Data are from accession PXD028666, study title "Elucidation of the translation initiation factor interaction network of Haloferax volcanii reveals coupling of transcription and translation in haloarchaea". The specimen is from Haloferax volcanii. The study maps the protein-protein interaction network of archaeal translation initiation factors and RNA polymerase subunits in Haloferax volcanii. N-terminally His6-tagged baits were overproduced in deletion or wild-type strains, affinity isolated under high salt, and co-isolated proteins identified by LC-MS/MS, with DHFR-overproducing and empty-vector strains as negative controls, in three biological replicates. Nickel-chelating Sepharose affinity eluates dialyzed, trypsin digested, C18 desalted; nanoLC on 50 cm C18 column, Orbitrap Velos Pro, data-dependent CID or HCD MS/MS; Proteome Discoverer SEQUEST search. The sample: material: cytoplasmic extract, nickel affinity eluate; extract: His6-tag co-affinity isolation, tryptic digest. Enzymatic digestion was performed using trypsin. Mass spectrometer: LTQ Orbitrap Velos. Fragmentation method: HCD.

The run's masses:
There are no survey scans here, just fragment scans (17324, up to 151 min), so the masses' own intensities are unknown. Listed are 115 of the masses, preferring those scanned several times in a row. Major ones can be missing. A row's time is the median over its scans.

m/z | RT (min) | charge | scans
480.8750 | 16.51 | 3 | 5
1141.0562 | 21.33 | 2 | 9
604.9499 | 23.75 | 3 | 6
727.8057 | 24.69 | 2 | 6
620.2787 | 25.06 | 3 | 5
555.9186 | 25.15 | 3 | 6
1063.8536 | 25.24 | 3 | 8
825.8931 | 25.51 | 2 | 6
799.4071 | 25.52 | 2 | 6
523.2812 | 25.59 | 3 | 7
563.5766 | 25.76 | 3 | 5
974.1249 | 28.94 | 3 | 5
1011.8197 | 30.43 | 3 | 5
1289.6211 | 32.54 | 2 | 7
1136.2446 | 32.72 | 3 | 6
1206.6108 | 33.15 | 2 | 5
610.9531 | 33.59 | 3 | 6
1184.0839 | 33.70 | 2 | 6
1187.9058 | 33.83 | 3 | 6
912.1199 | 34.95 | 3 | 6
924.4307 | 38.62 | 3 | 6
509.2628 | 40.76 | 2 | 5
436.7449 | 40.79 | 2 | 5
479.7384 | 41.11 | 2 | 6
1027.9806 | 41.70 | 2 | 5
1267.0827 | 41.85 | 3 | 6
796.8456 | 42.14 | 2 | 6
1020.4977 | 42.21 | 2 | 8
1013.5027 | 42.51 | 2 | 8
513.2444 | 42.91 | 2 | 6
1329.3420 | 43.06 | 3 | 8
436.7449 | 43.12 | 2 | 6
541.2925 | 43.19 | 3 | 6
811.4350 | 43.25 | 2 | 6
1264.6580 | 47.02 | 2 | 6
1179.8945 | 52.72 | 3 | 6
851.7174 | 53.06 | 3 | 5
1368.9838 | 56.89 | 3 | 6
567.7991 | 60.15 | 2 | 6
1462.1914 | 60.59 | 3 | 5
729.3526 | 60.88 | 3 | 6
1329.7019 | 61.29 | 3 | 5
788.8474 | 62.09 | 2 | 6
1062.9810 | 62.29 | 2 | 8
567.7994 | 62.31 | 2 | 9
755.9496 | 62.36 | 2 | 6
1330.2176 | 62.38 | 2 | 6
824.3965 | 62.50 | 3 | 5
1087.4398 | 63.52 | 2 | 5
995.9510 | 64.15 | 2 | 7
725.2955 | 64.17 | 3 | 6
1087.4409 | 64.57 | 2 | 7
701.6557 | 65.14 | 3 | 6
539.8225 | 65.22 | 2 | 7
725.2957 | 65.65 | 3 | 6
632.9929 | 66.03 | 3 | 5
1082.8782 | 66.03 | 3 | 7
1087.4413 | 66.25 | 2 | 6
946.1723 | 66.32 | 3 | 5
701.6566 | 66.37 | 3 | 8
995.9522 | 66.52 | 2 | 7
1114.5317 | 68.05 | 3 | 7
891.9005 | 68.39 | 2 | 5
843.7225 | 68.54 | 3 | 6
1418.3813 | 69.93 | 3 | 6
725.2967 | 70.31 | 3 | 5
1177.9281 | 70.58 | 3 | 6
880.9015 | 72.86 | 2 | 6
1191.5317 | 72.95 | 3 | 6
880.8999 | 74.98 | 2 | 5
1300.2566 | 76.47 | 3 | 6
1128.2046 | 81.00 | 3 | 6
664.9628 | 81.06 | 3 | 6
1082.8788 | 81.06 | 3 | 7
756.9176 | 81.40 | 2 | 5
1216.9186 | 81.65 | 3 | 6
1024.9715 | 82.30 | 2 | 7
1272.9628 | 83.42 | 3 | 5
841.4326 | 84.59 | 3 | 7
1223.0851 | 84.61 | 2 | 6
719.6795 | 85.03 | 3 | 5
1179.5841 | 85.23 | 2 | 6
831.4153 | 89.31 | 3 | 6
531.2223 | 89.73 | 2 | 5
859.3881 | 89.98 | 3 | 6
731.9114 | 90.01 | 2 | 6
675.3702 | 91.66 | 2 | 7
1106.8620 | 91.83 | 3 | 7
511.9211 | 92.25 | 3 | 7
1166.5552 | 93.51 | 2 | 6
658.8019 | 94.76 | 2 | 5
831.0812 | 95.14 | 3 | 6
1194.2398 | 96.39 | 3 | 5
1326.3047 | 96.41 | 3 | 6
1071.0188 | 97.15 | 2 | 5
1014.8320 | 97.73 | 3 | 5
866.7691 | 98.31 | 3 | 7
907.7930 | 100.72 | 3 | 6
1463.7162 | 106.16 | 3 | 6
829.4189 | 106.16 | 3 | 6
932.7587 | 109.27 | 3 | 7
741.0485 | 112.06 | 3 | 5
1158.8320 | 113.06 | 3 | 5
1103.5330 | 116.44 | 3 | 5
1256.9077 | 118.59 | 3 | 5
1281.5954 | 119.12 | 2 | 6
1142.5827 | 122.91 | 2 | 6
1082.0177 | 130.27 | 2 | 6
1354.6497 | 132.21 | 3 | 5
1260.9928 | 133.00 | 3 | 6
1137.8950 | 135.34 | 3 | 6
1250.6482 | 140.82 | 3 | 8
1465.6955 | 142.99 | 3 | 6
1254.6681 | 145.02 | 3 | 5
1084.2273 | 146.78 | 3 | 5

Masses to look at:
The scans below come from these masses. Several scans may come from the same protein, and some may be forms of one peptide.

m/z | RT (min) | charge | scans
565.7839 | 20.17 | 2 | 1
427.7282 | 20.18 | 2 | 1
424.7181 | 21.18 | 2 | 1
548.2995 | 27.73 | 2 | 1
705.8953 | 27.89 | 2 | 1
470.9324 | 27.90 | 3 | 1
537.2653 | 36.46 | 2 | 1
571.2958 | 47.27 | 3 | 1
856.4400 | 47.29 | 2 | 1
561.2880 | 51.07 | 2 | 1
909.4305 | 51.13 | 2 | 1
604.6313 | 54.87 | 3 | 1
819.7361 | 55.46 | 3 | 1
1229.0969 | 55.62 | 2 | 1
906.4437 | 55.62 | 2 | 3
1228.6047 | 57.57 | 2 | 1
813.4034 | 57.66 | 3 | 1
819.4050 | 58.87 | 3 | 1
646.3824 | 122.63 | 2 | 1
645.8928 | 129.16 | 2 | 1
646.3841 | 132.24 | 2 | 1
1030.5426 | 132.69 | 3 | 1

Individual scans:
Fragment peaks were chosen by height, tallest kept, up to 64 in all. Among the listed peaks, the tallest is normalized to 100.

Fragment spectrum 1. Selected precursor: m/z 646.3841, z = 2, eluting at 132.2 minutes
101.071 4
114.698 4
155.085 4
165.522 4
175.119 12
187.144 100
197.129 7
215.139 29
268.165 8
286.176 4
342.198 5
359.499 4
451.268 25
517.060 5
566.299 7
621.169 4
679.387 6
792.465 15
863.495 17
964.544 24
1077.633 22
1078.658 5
Shortlist:
1) TILTALIN[Deamidated]LYR, confident, 99%
Source protein: Rrf2 family transcriptional regulator (JK351_09405, A0A8T5CXZ1)
Explained peaks: 175.119 (y1) | 451.268 (y3) | 566.299 (y4) | 679.387 (y5) | 792.465 (y6) | 863.495 (y7) | 964.544 (y8) | 1077.633 (y9) | 215.139 (b2) | 197.129 (b2-H2O) | 187.144 (a2) | 268.165 (int LTA-H2O) | 286.176 (int LTA)

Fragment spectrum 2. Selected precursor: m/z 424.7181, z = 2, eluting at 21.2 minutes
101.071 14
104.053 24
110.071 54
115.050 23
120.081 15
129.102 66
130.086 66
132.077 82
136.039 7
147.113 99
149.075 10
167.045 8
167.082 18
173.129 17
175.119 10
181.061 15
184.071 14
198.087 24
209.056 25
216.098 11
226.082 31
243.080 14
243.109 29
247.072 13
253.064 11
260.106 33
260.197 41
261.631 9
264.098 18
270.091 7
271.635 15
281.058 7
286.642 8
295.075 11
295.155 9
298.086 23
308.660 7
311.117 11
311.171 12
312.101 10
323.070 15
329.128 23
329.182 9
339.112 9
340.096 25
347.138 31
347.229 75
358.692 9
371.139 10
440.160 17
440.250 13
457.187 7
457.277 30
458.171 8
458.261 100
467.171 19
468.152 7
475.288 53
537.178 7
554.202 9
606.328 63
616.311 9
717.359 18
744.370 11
Shortlist:
1) NQMQSLK, confident, 99%
Source protein: Rrf2 family transcriptional regulator (JK351_09405, A0A8T5CXZ1)
Explained peaks: 147.113 (y1) | 260.197 (y2) | 347.229 (y3) | 475.288 (y4) | 606.328 (y5) | 243.109 (b2) | 129.102 (y1-H2O) | 130.086 (y1-NH3) | 457.277 (y4-H2O) | 458.261 (y4-NH3) | 295.155 (y5-NH3^2) | 717.359 (y6-NH3) | 358.692 (y6-H2O^2) | 226.082 (b2-NH3) | 198.087 (int QS-H2O) | 216.098 (int QS) | 260.106 (int QM) | 311.171 (int QSL-H2O) | 329.128 (int MQS-H2O) | 329.182 (int QSL) | 347.138 (int MQS) | 101.071 (imm Q) | 104.053 (imm M)

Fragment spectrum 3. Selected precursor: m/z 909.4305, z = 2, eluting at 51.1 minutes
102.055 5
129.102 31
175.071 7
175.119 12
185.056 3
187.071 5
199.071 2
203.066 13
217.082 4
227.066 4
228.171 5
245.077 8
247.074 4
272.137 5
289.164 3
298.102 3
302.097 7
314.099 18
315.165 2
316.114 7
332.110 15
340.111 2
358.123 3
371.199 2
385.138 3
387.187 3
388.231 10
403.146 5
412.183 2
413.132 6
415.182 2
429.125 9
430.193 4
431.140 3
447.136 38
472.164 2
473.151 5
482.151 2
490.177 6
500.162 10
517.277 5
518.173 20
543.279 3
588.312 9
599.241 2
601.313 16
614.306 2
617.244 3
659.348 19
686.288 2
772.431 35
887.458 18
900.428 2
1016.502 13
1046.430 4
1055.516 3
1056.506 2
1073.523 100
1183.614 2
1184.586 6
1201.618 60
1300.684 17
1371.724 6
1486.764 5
Shortlist:
1) DSEDAVKGEDIAAEVNR, confident, 99%
Source protein: Rrf2 family transcriptional regulator (JK351_09405, A0A8T5CXZ1)
Explained peaks: 175.119 (y1) | 289.164 (y2) | 388.231 (y3) | 517.277 (y4) | 588.312 (y5) | 659.348 (y6) | 772.431 (y7) | 887.458 (y8) | 1016.502 (y9) | 1073.523 (y10) | 1201.618 (y11) | 601.313 (y11^2) | 1300.684 (y12) | 1371.724 (y13) | 1486.764 (y14) | 203.066 (b2) | 332.110 (b3) | 447.136 (b4) | 518.173 (b5) | 617.244 (b6) | 1046.430 (b10) | 272.137 (y2-NH3) | 1055.516 (y10-H2O) | 1056.506 (y10-NH3) | 1183.614 (y11-H2O) | 1184.586 (y11-NH3) | 185.056 (b2-H2O) | 314.099 (b3-H2O) | 429.125 (b4-H2O) | 500.162 (b5-H2O) | 175.071 (a2) | 490.177 (a5) | 900.428 (precursor-H2O^2) | 187.071 (int DA) | 199.071 (int SE-H2O) | 217.082 (int SE) | 227.066 (int ED-H2O) | 228.171 (int VK) | 245.077 (int ED) | 298.102 (int EDA-H2O) | 302.097 (int GED) | 315.165 (int KGE) | 316.114 (int EDA) | 403.146 (int SEDA) | 415.182 (int EDAV) | 430.193 (int KGED) | 102.055 (imm E)

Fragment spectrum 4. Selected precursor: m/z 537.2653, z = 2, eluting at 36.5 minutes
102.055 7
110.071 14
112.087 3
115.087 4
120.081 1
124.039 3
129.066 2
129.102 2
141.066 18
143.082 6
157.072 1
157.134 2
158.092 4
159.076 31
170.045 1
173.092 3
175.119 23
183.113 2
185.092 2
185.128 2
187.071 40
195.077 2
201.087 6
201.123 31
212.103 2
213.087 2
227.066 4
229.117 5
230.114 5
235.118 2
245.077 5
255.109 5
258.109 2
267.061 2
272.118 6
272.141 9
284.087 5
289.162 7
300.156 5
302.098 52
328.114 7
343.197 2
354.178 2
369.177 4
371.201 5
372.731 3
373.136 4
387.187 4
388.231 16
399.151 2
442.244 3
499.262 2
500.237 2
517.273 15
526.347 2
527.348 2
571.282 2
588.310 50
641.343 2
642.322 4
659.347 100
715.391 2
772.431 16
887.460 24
Relative to scan 3, the neutral mass is about 744.33 Da lighter. Recurring here: that scan's y1, y2, y3, y4, y5, y6, y7 and y8. Shifted by that mass: scan 3's b10 to 302.098 (b3 here).
Shortlist:
1) GEDIAAEVNR, confident, 99%
Source protein: Rrf2 family transcriptional regulator (JK351_09405, A0A8T5CXZ1)
Explained peaks: 175.119 (y1) | 289.162 (y2) | 388.231 (y3) | 517.273 (y4) | 588.310 (y5) | 659.347 (y6) | 772.431 (y7) | 887.460 (y8) | 187.071 (b2) | 302.098 (b3) | 158.092 (y1-NH3) | 371.201 (y3-NH3) | 499.262 (y4-H2O) | 571.282 (y5-NH3) | 642.322 (y6-NH3) | 284.087 (b3-H2O) | 159.076 (a2) | 115.087 (int AA-CO) | 143.082 (int AA) | 157.134 (int IA-CO) | 173.092 (int AE-CO) | 185.128 (int IA) | 201.087 (int AE) | 201.123 (int DI-CO) | 227.066 (int ED-H2O) | 229.117 (int DI) | 245.077 (int ED) | 300.156 (int DIA) | 102.055 (imm E) | 112.087 (imm R-NH3)

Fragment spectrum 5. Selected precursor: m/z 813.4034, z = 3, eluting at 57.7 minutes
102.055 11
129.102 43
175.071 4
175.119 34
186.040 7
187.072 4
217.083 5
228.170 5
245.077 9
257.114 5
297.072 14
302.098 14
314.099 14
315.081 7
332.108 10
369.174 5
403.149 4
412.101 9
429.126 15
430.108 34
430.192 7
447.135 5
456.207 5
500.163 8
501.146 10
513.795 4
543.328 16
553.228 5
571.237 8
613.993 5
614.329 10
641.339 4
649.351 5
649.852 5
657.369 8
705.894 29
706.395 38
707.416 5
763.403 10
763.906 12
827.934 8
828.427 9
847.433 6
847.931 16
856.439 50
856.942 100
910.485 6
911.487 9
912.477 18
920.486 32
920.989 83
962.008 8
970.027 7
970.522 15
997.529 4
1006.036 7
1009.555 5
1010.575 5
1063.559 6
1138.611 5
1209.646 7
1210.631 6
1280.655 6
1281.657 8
Shortlist: not identified

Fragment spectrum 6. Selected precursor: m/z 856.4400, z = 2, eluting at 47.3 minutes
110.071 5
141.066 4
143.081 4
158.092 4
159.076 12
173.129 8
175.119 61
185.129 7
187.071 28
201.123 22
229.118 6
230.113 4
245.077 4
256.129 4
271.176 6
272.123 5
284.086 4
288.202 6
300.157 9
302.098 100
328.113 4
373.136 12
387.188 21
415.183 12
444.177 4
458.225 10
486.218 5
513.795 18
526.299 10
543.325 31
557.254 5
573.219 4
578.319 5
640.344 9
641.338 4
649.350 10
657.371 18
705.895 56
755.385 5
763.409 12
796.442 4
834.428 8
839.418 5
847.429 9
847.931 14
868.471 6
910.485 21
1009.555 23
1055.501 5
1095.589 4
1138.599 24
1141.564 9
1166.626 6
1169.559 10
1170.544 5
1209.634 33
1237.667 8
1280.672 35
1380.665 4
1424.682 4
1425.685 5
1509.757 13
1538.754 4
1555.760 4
Relative to scan 4, this peptide measures about 638.35 Da heavier. Shared peaks include that scan's b2, b3 and y1.
Shortlist:
1) GEDIAAEVNRNPGTIR, confident, 99%
Source protein: Rrf2 family transcriptional regulator (JK351_09405, A0A8T5CXZ1)
Explained peaks: 175.119 (y1) | 288.202 (y2) | 543.325 (y5) | 657.371 (y6) | 513.795 (y9^2) | 578.319 (y10^2) | 649.350 (y12^2) | 705.895 (y13^2) | 763.409 (y14^2) | 187.071 (b2) | 302.098 (b3) | 415.183 (b4) | 486.218 (b5) | 557.254 (b6) | 1055.501 (b10) | 1169.559 (b11) | 1424.682 (b14) | 158.092 (y1-NH3) | 271.176 (y2-NH3) | 526.299 (y5-NH3) | 640.344 (y6-NH3) | 796.442 (y7-NH3) | 910.485 (y8-NH3) | 1009.555 (y9-NH3) | 1138.599 (y10-NH3) | 1209.634 (y11-NH3) | 1280.672 (y12-NH3) | 284.086 (b3-H2O) | 159.076 (a2) | 387.188 (a4) | 458.225 (a5) | 1141.564 (a11) | 847.429 (precursor-H2O^2) | 847.931 (precursor-NH3^2) | 143.081 (int AA) | 185.129 (int IA) | 201.123 (int DI-CO) | 229.118 (int DI) | 245.077 (int ED) | 256.129 (int PGT) | 272.123 (int AAE) | 300.157 (int DIA) | 1425.685 (b14 isotope)

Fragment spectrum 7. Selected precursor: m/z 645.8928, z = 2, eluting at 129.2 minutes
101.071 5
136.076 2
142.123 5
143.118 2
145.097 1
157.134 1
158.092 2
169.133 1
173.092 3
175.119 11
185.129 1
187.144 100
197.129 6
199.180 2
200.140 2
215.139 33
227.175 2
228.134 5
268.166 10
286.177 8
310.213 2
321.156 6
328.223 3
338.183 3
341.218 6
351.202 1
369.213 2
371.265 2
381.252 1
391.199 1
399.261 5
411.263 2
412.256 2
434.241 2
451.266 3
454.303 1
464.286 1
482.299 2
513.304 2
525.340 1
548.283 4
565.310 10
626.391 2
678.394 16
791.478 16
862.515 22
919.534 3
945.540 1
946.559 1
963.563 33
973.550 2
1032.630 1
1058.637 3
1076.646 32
Relative to scan 1, the neutral mass is about 0.98 Da lighter. Shared peaks include scan 1's b2, y1 and y3. Shifted by that mass: scan 1's y4 to 565.310, y5 to 678.394, y6 to 791.478, y7 to 862.515, y8 to 963.563.
Shortlist:
1) TILTALINLYR, confident, 99%
Source protein: Rrf2 family transcriptional regulator (JK351_09405, A0A8T5CXZ1)
Explained peaks: 175.119 (y1) | 338.183 (y2) | 451.266 (y3) | 565.310 (y4) | 678.394 (y5) | 791.478 (y6) | 862.515 (y7) | 963.563 (y8) | 1076.646 (y9) | 215.139 (b2) | 328.223 (b3) | 158.092 (y1-NH3) | 321.156 (y2-NH3) | 434.241 (y3-NH3) | 548.283 (y4-NH3) | 1058.637 (y9-H2O) | 197.129 (b2-H2O) | 310.213 (b3-H2O) | 411.263 (b4-H2O) | 482.299 (b5-H2O) | 187.144 (a2) | 145.097 (int TA-CO) | 157.134 (int AL-CO) | 173.092 (int TA) | 185.129 (int AL) | 199.180 (int IL-CO) | 200.140 (int IN-CO) | 227.175 (int IL) | 228.134 (int IN) | 268.166 (int LTA-H2O) | 286.177 (int LTA) | 341.218 (int LIN) | 391.199 (int NLY) | 399.261 (int ILTA) | 412.256 (int ALIN) | 454.303 (int LINL) | 136.076 (imm Y)

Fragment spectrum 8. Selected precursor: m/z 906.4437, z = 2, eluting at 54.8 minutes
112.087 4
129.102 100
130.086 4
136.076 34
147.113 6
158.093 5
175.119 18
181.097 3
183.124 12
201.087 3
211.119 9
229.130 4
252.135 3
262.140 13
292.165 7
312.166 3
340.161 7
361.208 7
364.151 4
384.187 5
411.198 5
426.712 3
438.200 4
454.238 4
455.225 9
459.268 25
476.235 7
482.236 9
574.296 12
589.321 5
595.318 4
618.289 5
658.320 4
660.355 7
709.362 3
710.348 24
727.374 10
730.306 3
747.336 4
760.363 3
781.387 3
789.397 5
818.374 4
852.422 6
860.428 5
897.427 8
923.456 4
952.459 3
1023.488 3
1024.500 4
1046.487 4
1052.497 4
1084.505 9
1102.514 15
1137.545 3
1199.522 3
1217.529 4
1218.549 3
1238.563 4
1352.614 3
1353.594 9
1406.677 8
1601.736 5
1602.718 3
Shortlist:
1) GGYKPTANAYEALDVDK, confident, 98%
Source protein: Rrf2 family transcriptional regulator (JK351_09405, A0A8T5CXZ1)
Explained peaks: 147.113 (y1) | 262.140 (y2) | 361.208 (y3) | 476.235 (y4) | 589.321 (y5) | 660.355 (y6) | 952.459 (y8) | 1137.545 (y10) | 1406.677 (y13) | 860.428 (b9) | 1023.488 (b10) | 129.102 (y1-H2O) | 130.086 (y1-NH3) | 658.320 (b7-NH3) | 364.151 (int AYE) | 384.187 (int PTAN) | 455.225 (int PTANA) | 618.289 (int PTANAY) | 136.076 (imm Y)

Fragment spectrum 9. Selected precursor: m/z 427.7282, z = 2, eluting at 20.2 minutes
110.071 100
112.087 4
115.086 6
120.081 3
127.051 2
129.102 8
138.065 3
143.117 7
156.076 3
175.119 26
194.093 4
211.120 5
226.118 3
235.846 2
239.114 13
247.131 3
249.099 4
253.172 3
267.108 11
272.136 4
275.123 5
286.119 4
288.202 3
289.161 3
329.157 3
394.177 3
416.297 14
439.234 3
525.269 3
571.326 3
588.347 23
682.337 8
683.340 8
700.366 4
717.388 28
Shortlist:
1) HEGDKIR, confident, 98%
Source protein: Rrf2 family transcriptional regulator (JK351_09405, A0A8T5CXZ1)
Explained peaks: 175.119 (y1) | 288.202 (y2) | 416.297 (y3) | 588.347 (y5) | 717.388 (y6) | 267.108 (b2) | 700.366 (y6-NH3) | 249.099 (b2-H2O) | 275.123 (b5-H2O^2) | 239.114 (a2) | 110.071 (imm H) | 112.087 (imm R-NH3)

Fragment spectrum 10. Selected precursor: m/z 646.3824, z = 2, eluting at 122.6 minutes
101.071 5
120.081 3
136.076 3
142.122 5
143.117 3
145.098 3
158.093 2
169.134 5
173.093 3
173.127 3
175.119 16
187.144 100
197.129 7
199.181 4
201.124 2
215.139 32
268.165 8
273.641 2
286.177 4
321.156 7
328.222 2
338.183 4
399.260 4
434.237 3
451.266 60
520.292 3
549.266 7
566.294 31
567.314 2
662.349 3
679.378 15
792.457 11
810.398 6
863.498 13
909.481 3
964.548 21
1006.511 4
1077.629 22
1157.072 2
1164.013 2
Same precursor as scan 1, but 10 min earlier. The peaks in common include that scan's y1, y3, y4, y5, y6, y7, y8 and y9.
Shortlist:
1) TILTALIN[Deamidated]LYR, confident, 99%
Source protein: Rrf2 family transcriptional regulator (JK351_09405, A0A8T5CXZ1)
Explained peaks: 175.119 (y1) | 338.183 (y2) | 451.266 (y3) | 566.294 (y4) | 679.378 (y5) | 792.457 (y6) | 863.498 (y7) | 964.548 (y8) | 1077.629 (y9) | 215.139 (b2) | 328.222 (b3) | 158.093 (y1-NH3) | 321.156 (y2-NH3) | 434.237 (y3-NH3) | 549.266 (y4-NH3) | 662.349 (y5-NH3) | 197.129 (b2-H2O) | 187.144 (a2) | 145.098 (int TA-CO) | 173.093 (int TA) | 268.165 (int LTA-H2O) | 286.177 (int LTA) | 399.260 (int ILTA) | 136.076 (imm Y)

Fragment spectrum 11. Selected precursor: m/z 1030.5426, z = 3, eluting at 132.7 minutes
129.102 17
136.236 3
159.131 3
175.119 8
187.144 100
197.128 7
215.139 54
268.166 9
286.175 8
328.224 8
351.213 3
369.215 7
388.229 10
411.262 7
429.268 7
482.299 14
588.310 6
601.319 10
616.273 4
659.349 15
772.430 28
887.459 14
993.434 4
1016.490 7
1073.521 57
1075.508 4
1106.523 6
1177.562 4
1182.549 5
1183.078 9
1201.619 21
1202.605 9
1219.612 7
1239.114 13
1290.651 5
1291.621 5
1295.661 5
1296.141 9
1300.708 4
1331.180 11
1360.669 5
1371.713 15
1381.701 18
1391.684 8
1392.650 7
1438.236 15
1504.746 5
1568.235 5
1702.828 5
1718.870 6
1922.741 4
Against scan 3, the neutral mass is about 1271.76 Da heavier. Recurring here: scan 3's y6, y7, y8, y9, y10, y11, y11^2 and y13. Shifted by that mass: scan 3's b4 to 1718.870 (b15 here).
Shortlist:
1) TILTALINLYRDSEDAVKGEDIAAEVNR, confident, 99%
Source protein: Rrf2 family transcriptional regulator (JK351_09405, A0A8T5CXZ1)
Explained peaks: 175.119 (y1) | 388.229 (y3) | 588.310 (y5) | 659.349 (y6) | 772.430 (y7) | 887.459 (y8) | 1016.490 (y9) | 1073.521 (y10) | 1201.619 (y11) | 601.319 (y11^2) | 1371.713 (y13) | 1702.828 (y16) | 1239.114 (y22^2) | 1295.661 (y23^2) | 1331.180 (y24^2) | 1381.701 (y25^2) | 1438.236 (y26^2) | 215.139 (b2) | 328.224 (b3) | 429.268 (b4) | 1718.870 (b15) | 197.128 (b2-H2O) | 411.262 (b4-H2O) | 482.299 (b5-H2O) | 187.144 (a2) | 268.166 (int LTA-H2O) | 286.175 (int LTA)

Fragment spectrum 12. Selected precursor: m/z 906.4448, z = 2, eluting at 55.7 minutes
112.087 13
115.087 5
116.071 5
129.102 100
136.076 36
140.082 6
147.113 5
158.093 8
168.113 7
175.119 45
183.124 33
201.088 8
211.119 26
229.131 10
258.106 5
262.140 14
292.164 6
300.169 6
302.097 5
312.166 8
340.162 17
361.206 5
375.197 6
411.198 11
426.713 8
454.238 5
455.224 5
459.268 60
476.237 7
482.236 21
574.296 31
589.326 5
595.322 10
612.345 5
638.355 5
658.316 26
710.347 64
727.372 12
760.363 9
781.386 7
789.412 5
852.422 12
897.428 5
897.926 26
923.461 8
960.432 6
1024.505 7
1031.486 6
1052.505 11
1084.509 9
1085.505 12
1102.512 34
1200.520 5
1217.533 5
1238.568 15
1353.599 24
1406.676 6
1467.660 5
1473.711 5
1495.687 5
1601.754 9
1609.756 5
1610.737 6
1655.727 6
The same precursor as scan 8. Shared peaks include that scan's y1, y2, y3, y4, y5 and y13.
Shortlist:
1) GGYKPTANAYEALDVDK, probable, 90%
Source protein: Rrf2 family transcriptional regulator (JK351_09405, A0A8T5CXZ1)
Explained peaks: 147.113 (y1) | 262.140 (y2) | 361.206 (y3) | 476.237 (y4) | 589.326 (y5) | 789.412 (y7) | 1406.676 (y13) | 129.102 (y1-H2O) | 658.316 (b7-NH3) | 897.428 (precursor-H2O^2) | 897.926 (precursor-NH3^2) | 136.076 (imm Y)

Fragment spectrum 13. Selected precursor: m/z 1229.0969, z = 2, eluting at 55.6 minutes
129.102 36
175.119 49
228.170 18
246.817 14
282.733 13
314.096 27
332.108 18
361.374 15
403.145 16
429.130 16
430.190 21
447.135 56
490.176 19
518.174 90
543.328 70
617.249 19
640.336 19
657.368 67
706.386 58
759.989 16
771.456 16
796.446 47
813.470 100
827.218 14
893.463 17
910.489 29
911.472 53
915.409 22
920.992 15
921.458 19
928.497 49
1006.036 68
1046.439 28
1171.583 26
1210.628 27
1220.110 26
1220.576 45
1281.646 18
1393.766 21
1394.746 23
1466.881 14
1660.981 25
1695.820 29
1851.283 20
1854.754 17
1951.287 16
Against scan 3, this peptide measures about 639.33 Da heavier. Recurring here: scan 3's b3, b4, b5, b6, b10 and y1. Moved by the same mass: scan 3's y2 to 928.497 (y8 here).
Shortlist:
1) DSEDAVKGEDIAAEVN[Deamidated]RNPGTIR, confident, 99%
Source protein: Rrf2 family transcriptional regulator (JK351_09405, A0A8T5CXZ1)
Explained peaks: 175.119 (y1) | 543.328 (y5) | 657.368 (y6) | 813.470 (y7) | 928.497 (y8) | 706.386 (y13^2) | 1006.036 (y19^2) | 1171.583 (y22^2) | 332.108 (b3) | 447.135 (b4) | 518.174 (b5) | 617.249 (b6) | 1046.439 (b10) | 640.336 (y6-NH3) | 796.446 (y7-NH3) | 910.489 (y8-H2O) | 911.472 (y8-NH3) | 1210.628 (y11-NH3) | 1281.646 (y12-NH3) | 1393.766 (y13-H2O) | 1394.746 (y13-NH3) | 1695.820 (y16-NH3) | 314.096 (b3-H2O) | 429.130 (b4-H2O) | 490.176 (a5) | 1220.576 (precursor-NH3^2) | 228.170 (int VK) | 403.145 (int SEDA)

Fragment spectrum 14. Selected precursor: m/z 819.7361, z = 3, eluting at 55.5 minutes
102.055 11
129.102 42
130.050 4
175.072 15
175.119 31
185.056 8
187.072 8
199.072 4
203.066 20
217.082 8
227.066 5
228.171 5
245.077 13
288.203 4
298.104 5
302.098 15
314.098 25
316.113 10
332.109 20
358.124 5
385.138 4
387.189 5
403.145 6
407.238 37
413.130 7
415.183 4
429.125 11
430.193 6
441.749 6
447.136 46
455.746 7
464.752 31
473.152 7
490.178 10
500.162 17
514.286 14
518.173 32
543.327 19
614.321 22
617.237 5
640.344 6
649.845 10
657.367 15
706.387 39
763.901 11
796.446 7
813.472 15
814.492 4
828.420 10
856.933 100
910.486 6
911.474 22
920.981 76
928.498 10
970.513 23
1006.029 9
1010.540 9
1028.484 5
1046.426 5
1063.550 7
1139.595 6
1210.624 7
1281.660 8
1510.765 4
Same neutral mass as scan 13, at another charge and at about the same time. Recurring here: scan 13's b10, y1, y5, y6, y7, y8, y13^2 and y19^2.
Shortlist:
1) DSEDAVKGEDIAAEVN[Deamidated]RNPGTIR, confident, 99%
Source protein: Rrf2 family transcriptional regulator (JK351_09405, A0A8T5CXZ1)
Explained peaks: 175.119 (y1) | 288.203 (y2) | 543.327 (y5) | 657.367 (y6) | 813.472 (y7) | 407.238 (y7^2) | 928.498 (y8) | 464.752 (y8^2) | 514.286 (y9^2) | 614.321 (y11^2) | 649.845 (y12^2) | 706.387 (y13^2) | 763.901 (y14^2) | 828.420 (y15^2) | 856.933 (y16^2) | 920.981 (y17^2) | 970.513 (y18^2) | 1006.029 (y19^2) | 1063.550 (y20^2) | 203.066 (b2) | 332.109 (b3) | 447.136 (b4) | 518.173 (b5) | 617.237 (b6) | 1046.426 (b10) | 640.344 (y6-NH3) | 796.446 (y7-NH3) | 910.486 (y8-H2O) | 911.474 (y8-NH3) | 455.746 (y8-H2O^2) | 1010.540 (y9-NH3) | 1210.624 (y11-NH3) | 1281.660 (y12-NH3) | 185.056 (b2-H2O) | 314.098 (b3-H2O) | 429.125 (b4-H2O) | 500.162 (b5-H2O) | 175.072 (a2) | 490.178 (a5) | 187.072 (int DA) | 199.072 (int SE-H2O) | 217.082 (int SE) | 227.066 (int ED-H2O) | 228.171 (int VK) | 245.077 (int ED) | 298.104 (int EDA-H2O) | 302.098 (int GED) | 316.113 (int EDA) | 403.145 (int SEDA) | 415.183 (int EDAV) | 430.193 (int KGED) | 102.055 (imm E)

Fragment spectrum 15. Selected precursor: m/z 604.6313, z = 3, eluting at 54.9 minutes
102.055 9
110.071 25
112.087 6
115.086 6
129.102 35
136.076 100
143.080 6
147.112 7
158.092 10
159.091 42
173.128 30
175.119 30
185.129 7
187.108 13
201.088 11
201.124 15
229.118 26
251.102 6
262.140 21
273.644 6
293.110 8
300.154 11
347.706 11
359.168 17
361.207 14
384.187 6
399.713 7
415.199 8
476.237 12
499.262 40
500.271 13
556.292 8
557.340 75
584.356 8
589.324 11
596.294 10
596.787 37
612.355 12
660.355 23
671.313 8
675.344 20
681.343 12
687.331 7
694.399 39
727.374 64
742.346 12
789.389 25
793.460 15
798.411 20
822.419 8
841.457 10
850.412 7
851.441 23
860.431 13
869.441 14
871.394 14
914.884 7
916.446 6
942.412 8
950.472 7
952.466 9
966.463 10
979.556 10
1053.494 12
Same neutral mass as scan 8, in a different charge state and at about the same time. Recurring here: that scan's b9, y1, y2, y3, y4, y5, y6 and y8.
Shortlist:
1) GGYKPTANAYEALDVDK, confident, 99%
Source protein: Rrf2 family transcriptional regulator (JK351_09405, A0A8T5CXZ1)
Explained peaks: 147.112 (y1) | 262.140 (y2) | 361.207 (y3) | 476.237 (y4) | 589.324 (y5) | 660.355 (y6) | 952.466 (y8) | 675.344 (b7) | 789.389 (b8) | 860.431 (b9) | 129.102 (y1-H2O) | 300.154 (int ALD) | 384.187 (int PTAN) | 102.055 (imm E) | 136.076 (imm Y)

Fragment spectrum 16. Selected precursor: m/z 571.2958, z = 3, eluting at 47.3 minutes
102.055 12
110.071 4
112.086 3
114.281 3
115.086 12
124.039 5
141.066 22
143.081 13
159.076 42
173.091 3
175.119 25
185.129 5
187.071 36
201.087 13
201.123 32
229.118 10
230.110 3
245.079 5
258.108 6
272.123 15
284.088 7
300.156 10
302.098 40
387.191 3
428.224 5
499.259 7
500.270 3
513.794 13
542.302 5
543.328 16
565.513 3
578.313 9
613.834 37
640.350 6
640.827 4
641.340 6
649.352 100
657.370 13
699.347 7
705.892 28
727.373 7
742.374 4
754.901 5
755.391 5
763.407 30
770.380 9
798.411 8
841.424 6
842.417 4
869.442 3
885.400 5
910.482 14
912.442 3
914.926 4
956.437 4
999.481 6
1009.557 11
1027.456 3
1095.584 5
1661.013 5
Same neutral mass as scan 6, at another charge and at about the same time. Recurring here: that scan's y1, y5, y6, y9^2, y10^2, y12^2, y13^2 and y14^2.
Shortlist:
1) GEDIAAEVNRNPGTIR, confident, 99%
Source protein: Rrf2 family transcriptional regulator (JK351_09405, A0A8T5CXZ1)
Explained peaks: 175.119 (y1) | 543.328 (y5) | 657.370 (y6) | 513.794 (y9^2) | 578.313 (y10^2) | 613.834 (y11^2) | 649.352 (y12^2) | 705.892 (y13^2) | 763.407 (y14^2) | 187.071 (b2) | 302.098 (b3) | 910.482 (y8-NH3) | 1009.557 (y9-NH3) | 754.901 (y14-NH3^2) | 284.088 (b3-H2O) | 159.076 (a2) | 115.086 (int AA-CO) | 143.081 (int AA) | 173.091 (int AE-CO) | 185.129 (int IA) | 201.087 (int AE) | 201.123 (int DI-CO) | 229.118 (int DI) | 245.079 (int ED) | 272.123 (int AAE) | 300.156 (int DIA) | 499.259 (int EVNR) | 102.055 (imm E) | 112.086 (imm R-NH3)

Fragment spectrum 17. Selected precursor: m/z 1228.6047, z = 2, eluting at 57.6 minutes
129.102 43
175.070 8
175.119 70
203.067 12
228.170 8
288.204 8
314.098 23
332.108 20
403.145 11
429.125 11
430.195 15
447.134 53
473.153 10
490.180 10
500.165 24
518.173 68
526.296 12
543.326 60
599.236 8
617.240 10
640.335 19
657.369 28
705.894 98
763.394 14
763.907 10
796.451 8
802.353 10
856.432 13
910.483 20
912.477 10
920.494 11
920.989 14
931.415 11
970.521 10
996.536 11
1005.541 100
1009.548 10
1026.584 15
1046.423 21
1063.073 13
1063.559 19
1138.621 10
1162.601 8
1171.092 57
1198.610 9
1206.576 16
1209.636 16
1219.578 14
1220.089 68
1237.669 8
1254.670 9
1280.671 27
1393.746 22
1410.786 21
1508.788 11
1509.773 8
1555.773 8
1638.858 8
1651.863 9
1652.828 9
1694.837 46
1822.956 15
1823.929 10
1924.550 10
Compared with scan 13, this peptide measures about 0.98 Da lighter. Recurring here: that scan's b3, b4, b5, b6, b10, y1, y5 and y6. Shifted by that mass, divided by the ion's charge: that scan's y13^2 to 705.894, y19^2 to 1005.541, y22^2 to 1171.092.
Shortlist:
1) DSEDAVKGEDIAAEVNRNPGTIR, confident, 99%
Source protein: Rrf2 family transcriptional regulator (JK351_09405, A0A8T5CXZ1)
Explained peaks: 175.119 (y1) | 288.204 (y2) | 543.326 (y5) | 657.369 (y6) | 1026.584 (y9) | 1410.786 (y13) | 705.894 (y13^2) | 856.432 (y16^2) | 920.494 (y17^2) | 1005.541 (y19^2) | 1171.092 (y22^2) | 203.067 (b2) | 332.108 (b3) | 447.134 (b4) | 518.173 (b5) | 617.240 (b6) | 802.353 (b8) | 931.415 (b9) | 1046.423 (b10) | 526.296 (y5-NH3) | 640.335 (y6-NH3) | 796.451 (y7-NH3) | 910.483 (y8-NH3) | 1009.548 (y9-NH3) | 1209.636 (y11-NH3) | 1280.671 (y12-NH3) | 1393.746 (y13-NH3) | 1508.788 (y14-NH3) | 1694.837 (y16-NH3) | 1822.956 (y17-NH3) | 996.536 (y19-H2O^2) | 314.098 (b3-H2O) | 429.125 (b4-H2O) | 500.165 (b5-H2O) | 599.236 (b6-H2O) | 175.070 (a2) | 490.180 (a5) | 1220.089 (precursor-NH3^2) | 228.170 (int VK) | 403.145 (int SEDA) | 430.195 (int KGED) | 920.989 (y17^2 isotope)

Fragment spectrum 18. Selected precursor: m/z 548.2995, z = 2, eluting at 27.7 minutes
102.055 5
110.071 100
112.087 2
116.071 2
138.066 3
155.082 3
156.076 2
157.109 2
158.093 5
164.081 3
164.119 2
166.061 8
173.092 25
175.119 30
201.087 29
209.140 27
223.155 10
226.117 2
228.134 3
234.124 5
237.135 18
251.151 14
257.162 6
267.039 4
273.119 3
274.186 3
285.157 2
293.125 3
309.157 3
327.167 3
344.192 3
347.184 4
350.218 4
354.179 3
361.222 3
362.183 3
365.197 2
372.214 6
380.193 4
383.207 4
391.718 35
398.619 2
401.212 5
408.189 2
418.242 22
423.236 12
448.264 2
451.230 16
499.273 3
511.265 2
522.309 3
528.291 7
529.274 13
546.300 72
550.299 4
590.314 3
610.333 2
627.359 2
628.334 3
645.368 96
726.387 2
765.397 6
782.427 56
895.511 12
Shortlist:
1) AEIHVQGSVR, confident, 99%
Source protein: Rrf2 family transcriptional regulator (JK351_09405, A0A8T5CXZ1)
Explained peaks: 175.119 (y1) | 274.186 (y2) | 361.222 (y3) | 418.242 (y4) | 546.300 (y5) | 645.368 (y6) | 782.427 (y7) | 391.718 (y7^2) | 895.511 (y8) | 448.264 (y8^2) | 201.087 (b2) | 451.230 (b4) | 550.299 (b5) | 157.109 (y1-H2O) | 158.093 (y1-NH3) | 257.162 (y2-NH3) | 344.192 (y3-NH3) | 401.212 (y4-NH3) | 528.291 (y5-H2O) | 529.274 (y5-NH3) | 627.359 (y6-H2O) | 765.397 (y7-NH3) | 383.207 (y7-NH3^2) | 173.092 (a2) | 423.236 (a4) | 209.140 (int HV-CO) | 223.155 (int IH-CO) | 228.134 (int VQ) | 237.135 (int HV) | 251.151 (int IH) | 273.119 (int QGS) | 285.157 (int VQG) | 350.218 (int IHV) | 362.183 (int EIH-H2O) | 380.193 (int EIH) | 102.055 (imm E) | 110.071 (imm H) | 112.087 (imm R-NH3)

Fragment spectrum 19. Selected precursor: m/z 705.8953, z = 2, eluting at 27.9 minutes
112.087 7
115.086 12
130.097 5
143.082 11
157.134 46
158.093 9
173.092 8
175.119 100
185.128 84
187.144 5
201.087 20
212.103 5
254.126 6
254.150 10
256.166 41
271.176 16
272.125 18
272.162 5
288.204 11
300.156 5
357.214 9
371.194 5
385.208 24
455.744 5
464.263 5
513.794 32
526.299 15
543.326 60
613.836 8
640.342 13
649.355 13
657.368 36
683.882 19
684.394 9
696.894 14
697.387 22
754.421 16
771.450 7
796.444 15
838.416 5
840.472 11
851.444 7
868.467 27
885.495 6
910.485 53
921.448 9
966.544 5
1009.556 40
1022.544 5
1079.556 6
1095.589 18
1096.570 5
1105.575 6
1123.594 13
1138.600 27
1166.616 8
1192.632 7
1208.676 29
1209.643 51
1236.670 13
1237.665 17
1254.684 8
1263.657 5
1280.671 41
Relative to scan 6, this peptide measures about 301.09 Da lighter. Shared peaks include scan 6's y1, y2, y5, y6, y9^2 and y12^2. Moved by the same mass: that scan's b5 to 185.128 (b2 here), b6 to 256.166 (b3 here), b10 to 754.421 (b7 here), b11 to 868.467 (b8 here), b14 to 1123.594 (b11 here).
Shortlist:
1) IAAEVNRNPGTIR, confident, 99%
Source protein: Rrf2 family transcriptional regulator (JK351_09405, A0A8T5CXZ1)
Explained peaks: 175.119 (y1) | 288.204 (y2) | 543.326 (y5) | 657.368 (y6) | 464.263 (y8^2) | 513.794 (y9^2) | 613.836 (y11^2) | 649.355 (y12^2) | 185.128 (b2) | 256.166 (b3) | 385.208 (b4) | 754.421 (b7) | 868.467 (b8) | 1022.544 (b10) | 1123.594 (b11) | 1236.670 (b12) | 158.093 (y1-NH3) | 271.176 (y2-NH3) | 526.299 (y5-NH3) | 640.342 (y6-NH3) | 796.444 (y7-NH3) | 910.485 (y8-NH3) | 455.744 (y8-NH3^2) | 1009.556 (y9-NH3) | 1138.600 (y10-NH3) | 1209.643 (y11-NH3) | 1280.671 (y12-NH3) | 851.444 (b8-NH3) | 1105.575 (b11-H2O) | 157.134 (a2) | 357.214 (a4) | 840.472 (a8) | 1095.589 (a11) | 1208.676 (a12) | 696.894 (precursor-H2O^2) | 697.387 (precursor-NH3^2) | 115.086 (int AA-CO) | 143.082 (int AA) | 173.092 (int AE-CO) | 201.087 (int AE) | 212.103 (int NP) | 254.150 (int GTI-H2O) | 272.125 (int AAE) | 272.162 (int GTI) | 300.156 (int AEV) | 371.194 (int AAEV) | 112.087 (imm R-NH3) | 1237.665 (b12 isotope)

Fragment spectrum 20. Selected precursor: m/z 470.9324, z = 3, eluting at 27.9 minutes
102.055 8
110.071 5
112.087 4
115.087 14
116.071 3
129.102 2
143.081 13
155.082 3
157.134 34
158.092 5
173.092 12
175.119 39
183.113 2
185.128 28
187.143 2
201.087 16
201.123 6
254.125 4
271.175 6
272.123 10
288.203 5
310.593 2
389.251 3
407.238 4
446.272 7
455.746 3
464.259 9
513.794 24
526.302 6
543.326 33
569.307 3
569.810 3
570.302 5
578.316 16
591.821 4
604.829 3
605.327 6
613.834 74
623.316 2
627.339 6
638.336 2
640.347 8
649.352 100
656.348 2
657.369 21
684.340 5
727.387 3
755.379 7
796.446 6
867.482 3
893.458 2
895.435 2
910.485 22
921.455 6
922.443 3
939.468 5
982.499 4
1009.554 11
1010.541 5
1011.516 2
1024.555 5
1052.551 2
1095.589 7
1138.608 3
The same neutral mass as scan 19, in a different charge state and at about the same time. Recurring here: that scan's y1, y2, y5, y6, y8^2, y9^2, y11^2 and y12^2.
Shortlist:
1) IAAEVNRNPGTIR, confident, 99%
Source protein: Rrf2 family transcriptional regulator (JK351_09405, A0A8T5CXZ1)
Explained peaks: 175.119 (y1) | 288.203 (y2) | 389.251 (y3) | 446.272 (y4) | 543.326 (y5) | 657.369 (y6) | 407.238 (y7^2) | 464.259 (y8^2) | 513.794 (y9^2) | 578.316 (y10^2) | 613.834 (y11^2) | 649.352 (y12^2) | 185.128 (b2) | 158.092 (y1-NH3) | 271.175 (y2-NH3) | 526.302 (y5-NH3) | 640.347 (y6-NH3) | 796.446 (y7-NH3) | 910.485 (y8-NH3) | 455.746 (y8-NH3^2) | 1009.554 (y9-NH3) | 569.307 (y10-H2O^2) | 604.829 (y11-H2O^2) | 605.327 (y11-NH3^2) | 157.134 (a2) | 115.087 (int AA-CO) | 143.081 (int AA) | 155.082 (int PG) | 173.092 (int AE-CO) | 201.087 (int AE) | 272.123 (int AAE) | 102.055 (imm E) | 112.087 (imm R-NH3) | 569.810 (y10-H2O^2 isotope)

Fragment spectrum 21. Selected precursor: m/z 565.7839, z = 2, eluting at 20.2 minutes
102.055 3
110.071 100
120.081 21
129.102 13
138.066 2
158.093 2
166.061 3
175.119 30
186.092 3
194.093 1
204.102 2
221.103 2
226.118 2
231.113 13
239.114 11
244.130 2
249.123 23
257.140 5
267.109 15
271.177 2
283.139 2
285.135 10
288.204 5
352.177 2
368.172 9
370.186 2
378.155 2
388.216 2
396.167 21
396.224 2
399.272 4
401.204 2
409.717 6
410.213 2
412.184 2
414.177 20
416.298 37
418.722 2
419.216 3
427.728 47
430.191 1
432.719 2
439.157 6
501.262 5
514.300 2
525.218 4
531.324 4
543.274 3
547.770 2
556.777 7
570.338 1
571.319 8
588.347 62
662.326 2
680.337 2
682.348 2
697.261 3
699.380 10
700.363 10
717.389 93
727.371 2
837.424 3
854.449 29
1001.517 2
Compared with scan 9, the neutral mass is about 276.11 Da heavier. The peaks in common include scan 9's y1, y2, y3, y5 and y6.
Shortlist:
1) EFHEGDKIR, confident, 99%
Source protein: Rrf2 family transcriptional regulator (JK351_09405, A0A8T5CXZ1)
Explained peaks: 175.119 (y1) | 288.204 (y2) | 416.298 (y3) | 531.324 (y4) | 588.347 (y5) | 717.389 (y6) | 854.449 (y7) | 427.728 (y7^2) | 1001.517 (y8) | 501.262 (y8^2) | 414.177 (b3) | 158.093 (y1-NH3) | 271.177 (y2-NH3) | 399.272 (y3-NH3) | 514.300 (y4-NH3) | 570.338 (y5-H2O) | 571.319 (y5-NH3) | 699.380 (y6-H2O) | 700.363 (y6-NH3) | 837.424 (y7-NH3) | 418.722 (y7-H2O^2) | 419.216 (y7-NH3^2) | 396.167 (b3-H2O) | 697.261 (b6-H2O) | 102.055 (a1) | 249.123 (a2) | 556.777 (precursor-H2O^2) | 239.114 (int HE-CO) | 244.130 (int DK) | 257.140 (int FH-CO) | 267.109 (int HE) | 285.135 (int FH) | 430.191 (int EGDK) | 439.157 (int HEGD) | 110.071 (imm H) | 120.081 (imm F)

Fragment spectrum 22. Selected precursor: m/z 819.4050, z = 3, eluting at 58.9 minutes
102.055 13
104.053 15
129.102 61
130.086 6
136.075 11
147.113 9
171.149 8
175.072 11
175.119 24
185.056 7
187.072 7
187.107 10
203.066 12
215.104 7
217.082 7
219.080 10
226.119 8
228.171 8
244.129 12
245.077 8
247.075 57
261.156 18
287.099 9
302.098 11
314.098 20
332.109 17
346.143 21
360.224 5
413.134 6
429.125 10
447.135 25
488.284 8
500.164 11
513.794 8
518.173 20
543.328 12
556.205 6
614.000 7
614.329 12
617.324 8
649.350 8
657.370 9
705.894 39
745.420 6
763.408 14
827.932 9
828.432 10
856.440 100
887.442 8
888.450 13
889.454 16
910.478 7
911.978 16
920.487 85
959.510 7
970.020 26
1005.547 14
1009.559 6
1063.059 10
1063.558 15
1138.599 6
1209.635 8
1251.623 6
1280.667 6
Same neutral mass as scan 17, in a different charge state. Shared peaks include scan 17's b5, y1, y5, y6, y13^2, y16^2, y17^2 and y19^2.
Shortlist:
1) DSEDAVKGEDIAAEVNRNPGTIR, confident, 99%
Source protein: Rrf2 family transcriptional regulator (JK351_09405, A0A8T5CXZ1)
Explained peaks: 175.119 (y1) | 543.328 (y5) | 657.370 (y6) | 513.794 (y9^2) | 649.350 (y12^2) | 705.894 (y13^2) | 763.408 (y14^2) | 827.932 (y15^2) | 856.440 (y16^2) | 920.487 (y17^2) | 970.020 (y18^2) | 1005.547 (y19^2) | 1063.059 (y20^2) | 203.066 (b2) | 332.109 (b3) | 447.135 (b4) | 518.173 (b5) | 910.478 (y8-NH3) | 1009.559 (y9-NH3) | 1138.599 (y10-NH3) | 1209.635 (y11-NH3) | 1280.667 (y12-NH3) | 911.978 (y17-NH3^2) | 185.056 (b2-H2O) | 314.098 (b3-H2O) | 429.125 (b4-H2O) | 500.164 (b5-H2O) | 175.072 (a2) | 187.072 (int DA) | 217.082 (int SE) | 228.171 (int VK) | 245.077 (int ED) | 302.098 (int GED) | 102.055 (imm E) | 828.432 (y15^2 isotope) | 1063.558 (y20^2 isotope)

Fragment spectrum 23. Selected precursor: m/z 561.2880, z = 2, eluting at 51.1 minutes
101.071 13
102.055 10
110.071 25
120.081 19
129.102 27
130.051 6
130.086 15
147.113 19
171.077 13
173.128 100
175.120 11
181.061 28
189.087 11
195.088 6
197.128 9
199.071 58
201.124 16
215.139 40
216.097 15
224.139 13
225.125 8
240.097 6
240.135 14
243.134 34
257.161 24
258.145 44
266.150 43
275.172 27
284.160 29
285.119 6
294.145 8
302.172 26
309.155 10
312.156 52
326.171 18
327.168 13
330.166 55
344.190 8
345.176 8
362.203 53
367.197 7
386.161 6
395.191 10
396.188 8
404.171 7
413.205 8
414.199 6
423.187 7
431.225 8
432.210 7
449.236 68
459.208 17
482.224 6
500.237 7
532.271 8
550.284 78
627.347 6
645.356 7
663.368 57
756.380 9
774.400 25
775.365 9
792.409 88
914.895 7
Shortlist:
1) [Acetyl]-SSIELTSSQK, confident, 99%
Source protein: Rrf2 family transcriptional regulator (JK351_09405, A0A8T5CXZ1)
Explained peaks: 147.113 (y1) | 275.172 (y2) | 362.203 (y3) | 449.236 (y4) | 550.284 (y5) | 663.368 (y6) | 792.409 (y7) | 130.051 (b1) | 330.166 (b3) | 459.208 (b4) | 129.102 (y1-H2O) | 130.086 (y1-NH3) | 257.161 (y2-H2O) | 258.145 (y2-NH3) | 344.190 (y3-H2O) | 345.176 (y3-NH3) | 431.225 (y4-H2O) | 432.210 (y4-NH3) | 532.271 (y5-H2O) | 645.356 (y6-H2O) | 774.400 (y7-H2O) | 199.071 (b2-H2O) | 312.156 (b3-H2O) | 102.055 (a1) | 189.087 (a2) | 302.172 (a3) | 173.128 (int SI-CO) | 197.128 (int LT-H2O) | 201.124 (int SI) | 215.139 (int LT) | 216.097 (int SQ) | 225.125 (int IE-H2O) | 243.134 (int IE) | 101.071 (imm Q)

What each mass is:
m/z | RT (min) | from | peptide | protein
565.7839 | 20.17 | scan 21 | EFHEGDKIR | Rrf2 family transcriptional regulator (A0A8T5CXZ1)
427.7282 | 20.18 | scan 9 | HEGDKIR | Rrf2 family transcriptional regulator (A0A8T5CXZ1)
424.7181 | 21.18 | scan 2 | NQMQSLK | Rrf2 family transcriptional regulator (A0A8T5CXZ1)
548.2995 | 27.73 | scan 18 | AEIHVQGSVR | Rrf2 family transcriptional regulator (A0A8T5CXZ1)
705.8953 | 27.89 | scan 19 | IAAEVNRNPGTIR | Rrf2 family transcriptional regulator (A0A8T5CXZ1)
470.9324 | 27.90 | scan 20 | IAAEVNRNPGTIR | Rrf2 family transcriptional regulator (A0A8T5CXZ1)
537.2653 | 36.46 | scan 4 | GEDIAAEVNR | Rrf2 family transcriptional regulator (A0A8T5CXZ1)
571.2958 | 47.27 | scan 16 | GEDIAAEVNRNPGTIR | Rrf2 family transcriptional regulator (A0A8T5CXZ1)
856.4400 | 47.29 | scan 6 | GEDIAAEVNRNPGTIR | Rrf2 family transcriptional regulator (A0A8T5CXZ1)
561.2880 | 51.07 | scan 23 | [Acetyl]-SSIELTSSQK | Rrf2 family transcriptional regulator (A0A8T5CXZ1)
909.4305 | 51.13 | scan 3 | DSEDAVKGEDIAAEVNR | Rrf2 family transcriptional regulator (A0A8T5CXZ1)
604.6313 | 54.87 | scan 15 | GGYKPTANAYEALDVDK | Rrf2 family transcriptional regulator (A0A8T5CXZ1)
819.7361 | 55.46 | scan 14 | DSEDAVKGEDIAAEVN[Deamidated]RNPGTIR | Rrf2 family transcriptional regulator (A0A8T5CXZ1)
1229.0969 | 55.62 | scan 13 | DSEDAVKGEDIAAEVN[Deamidated]RNPGTIR | Rrf2 family transcriptional regulator (A0A8T5CXZ1)
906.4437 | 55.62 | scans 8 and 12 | GGYKPTANAYEALDVDK | Rrf2 family transcriptional regulator (A0A8T5CXZ1)
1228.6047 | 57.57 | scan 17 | DSEDAVKGEDIAAEVNRNPGTIR | Rrf2 family transcriptional regulator (A0A8T5CXZ1)
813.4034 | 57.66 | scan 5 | no label | -
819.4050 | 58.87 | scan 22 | DSEDAVKGEDIAAEVNRNPGTIR | Rrf2 family transcriptional regulator (A0A8T5CXZ1)
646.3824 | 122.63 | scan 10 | TILTALIN[Deamidated]LYR | Rrf2 family transcriptional regulator (A0A8T5CXZ1)
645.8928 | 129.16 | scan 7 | TILTALINLYR | Rrf2 family transcriptional regulator (A0A8T5CXZ1)
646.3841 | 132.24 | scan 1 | TILTALIN[Deamidated]LYR | Rrf2 family transcriptional regulator (A0A8T5CXZ1)
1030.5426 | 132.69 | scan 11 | TILTALINLYRDSEDAVKGEDIAAEVNR | Rrf2 family transcriptional regulator (A0A8T5CXZ1)

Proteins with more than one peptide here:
- Scans 1, 2, 3, 4, 6, 7, 8, 9, 10, 11, 12, 13, 14, 15, 16, 17, 18, 19, 20, 21, 22 and 23: 13 peptides of Rrf2 family transcriptional regulator (JK351_09405, A0A8T5CXZ1). These scans cover residues 2-52, 65-81 and 118-136 of its 177 residues.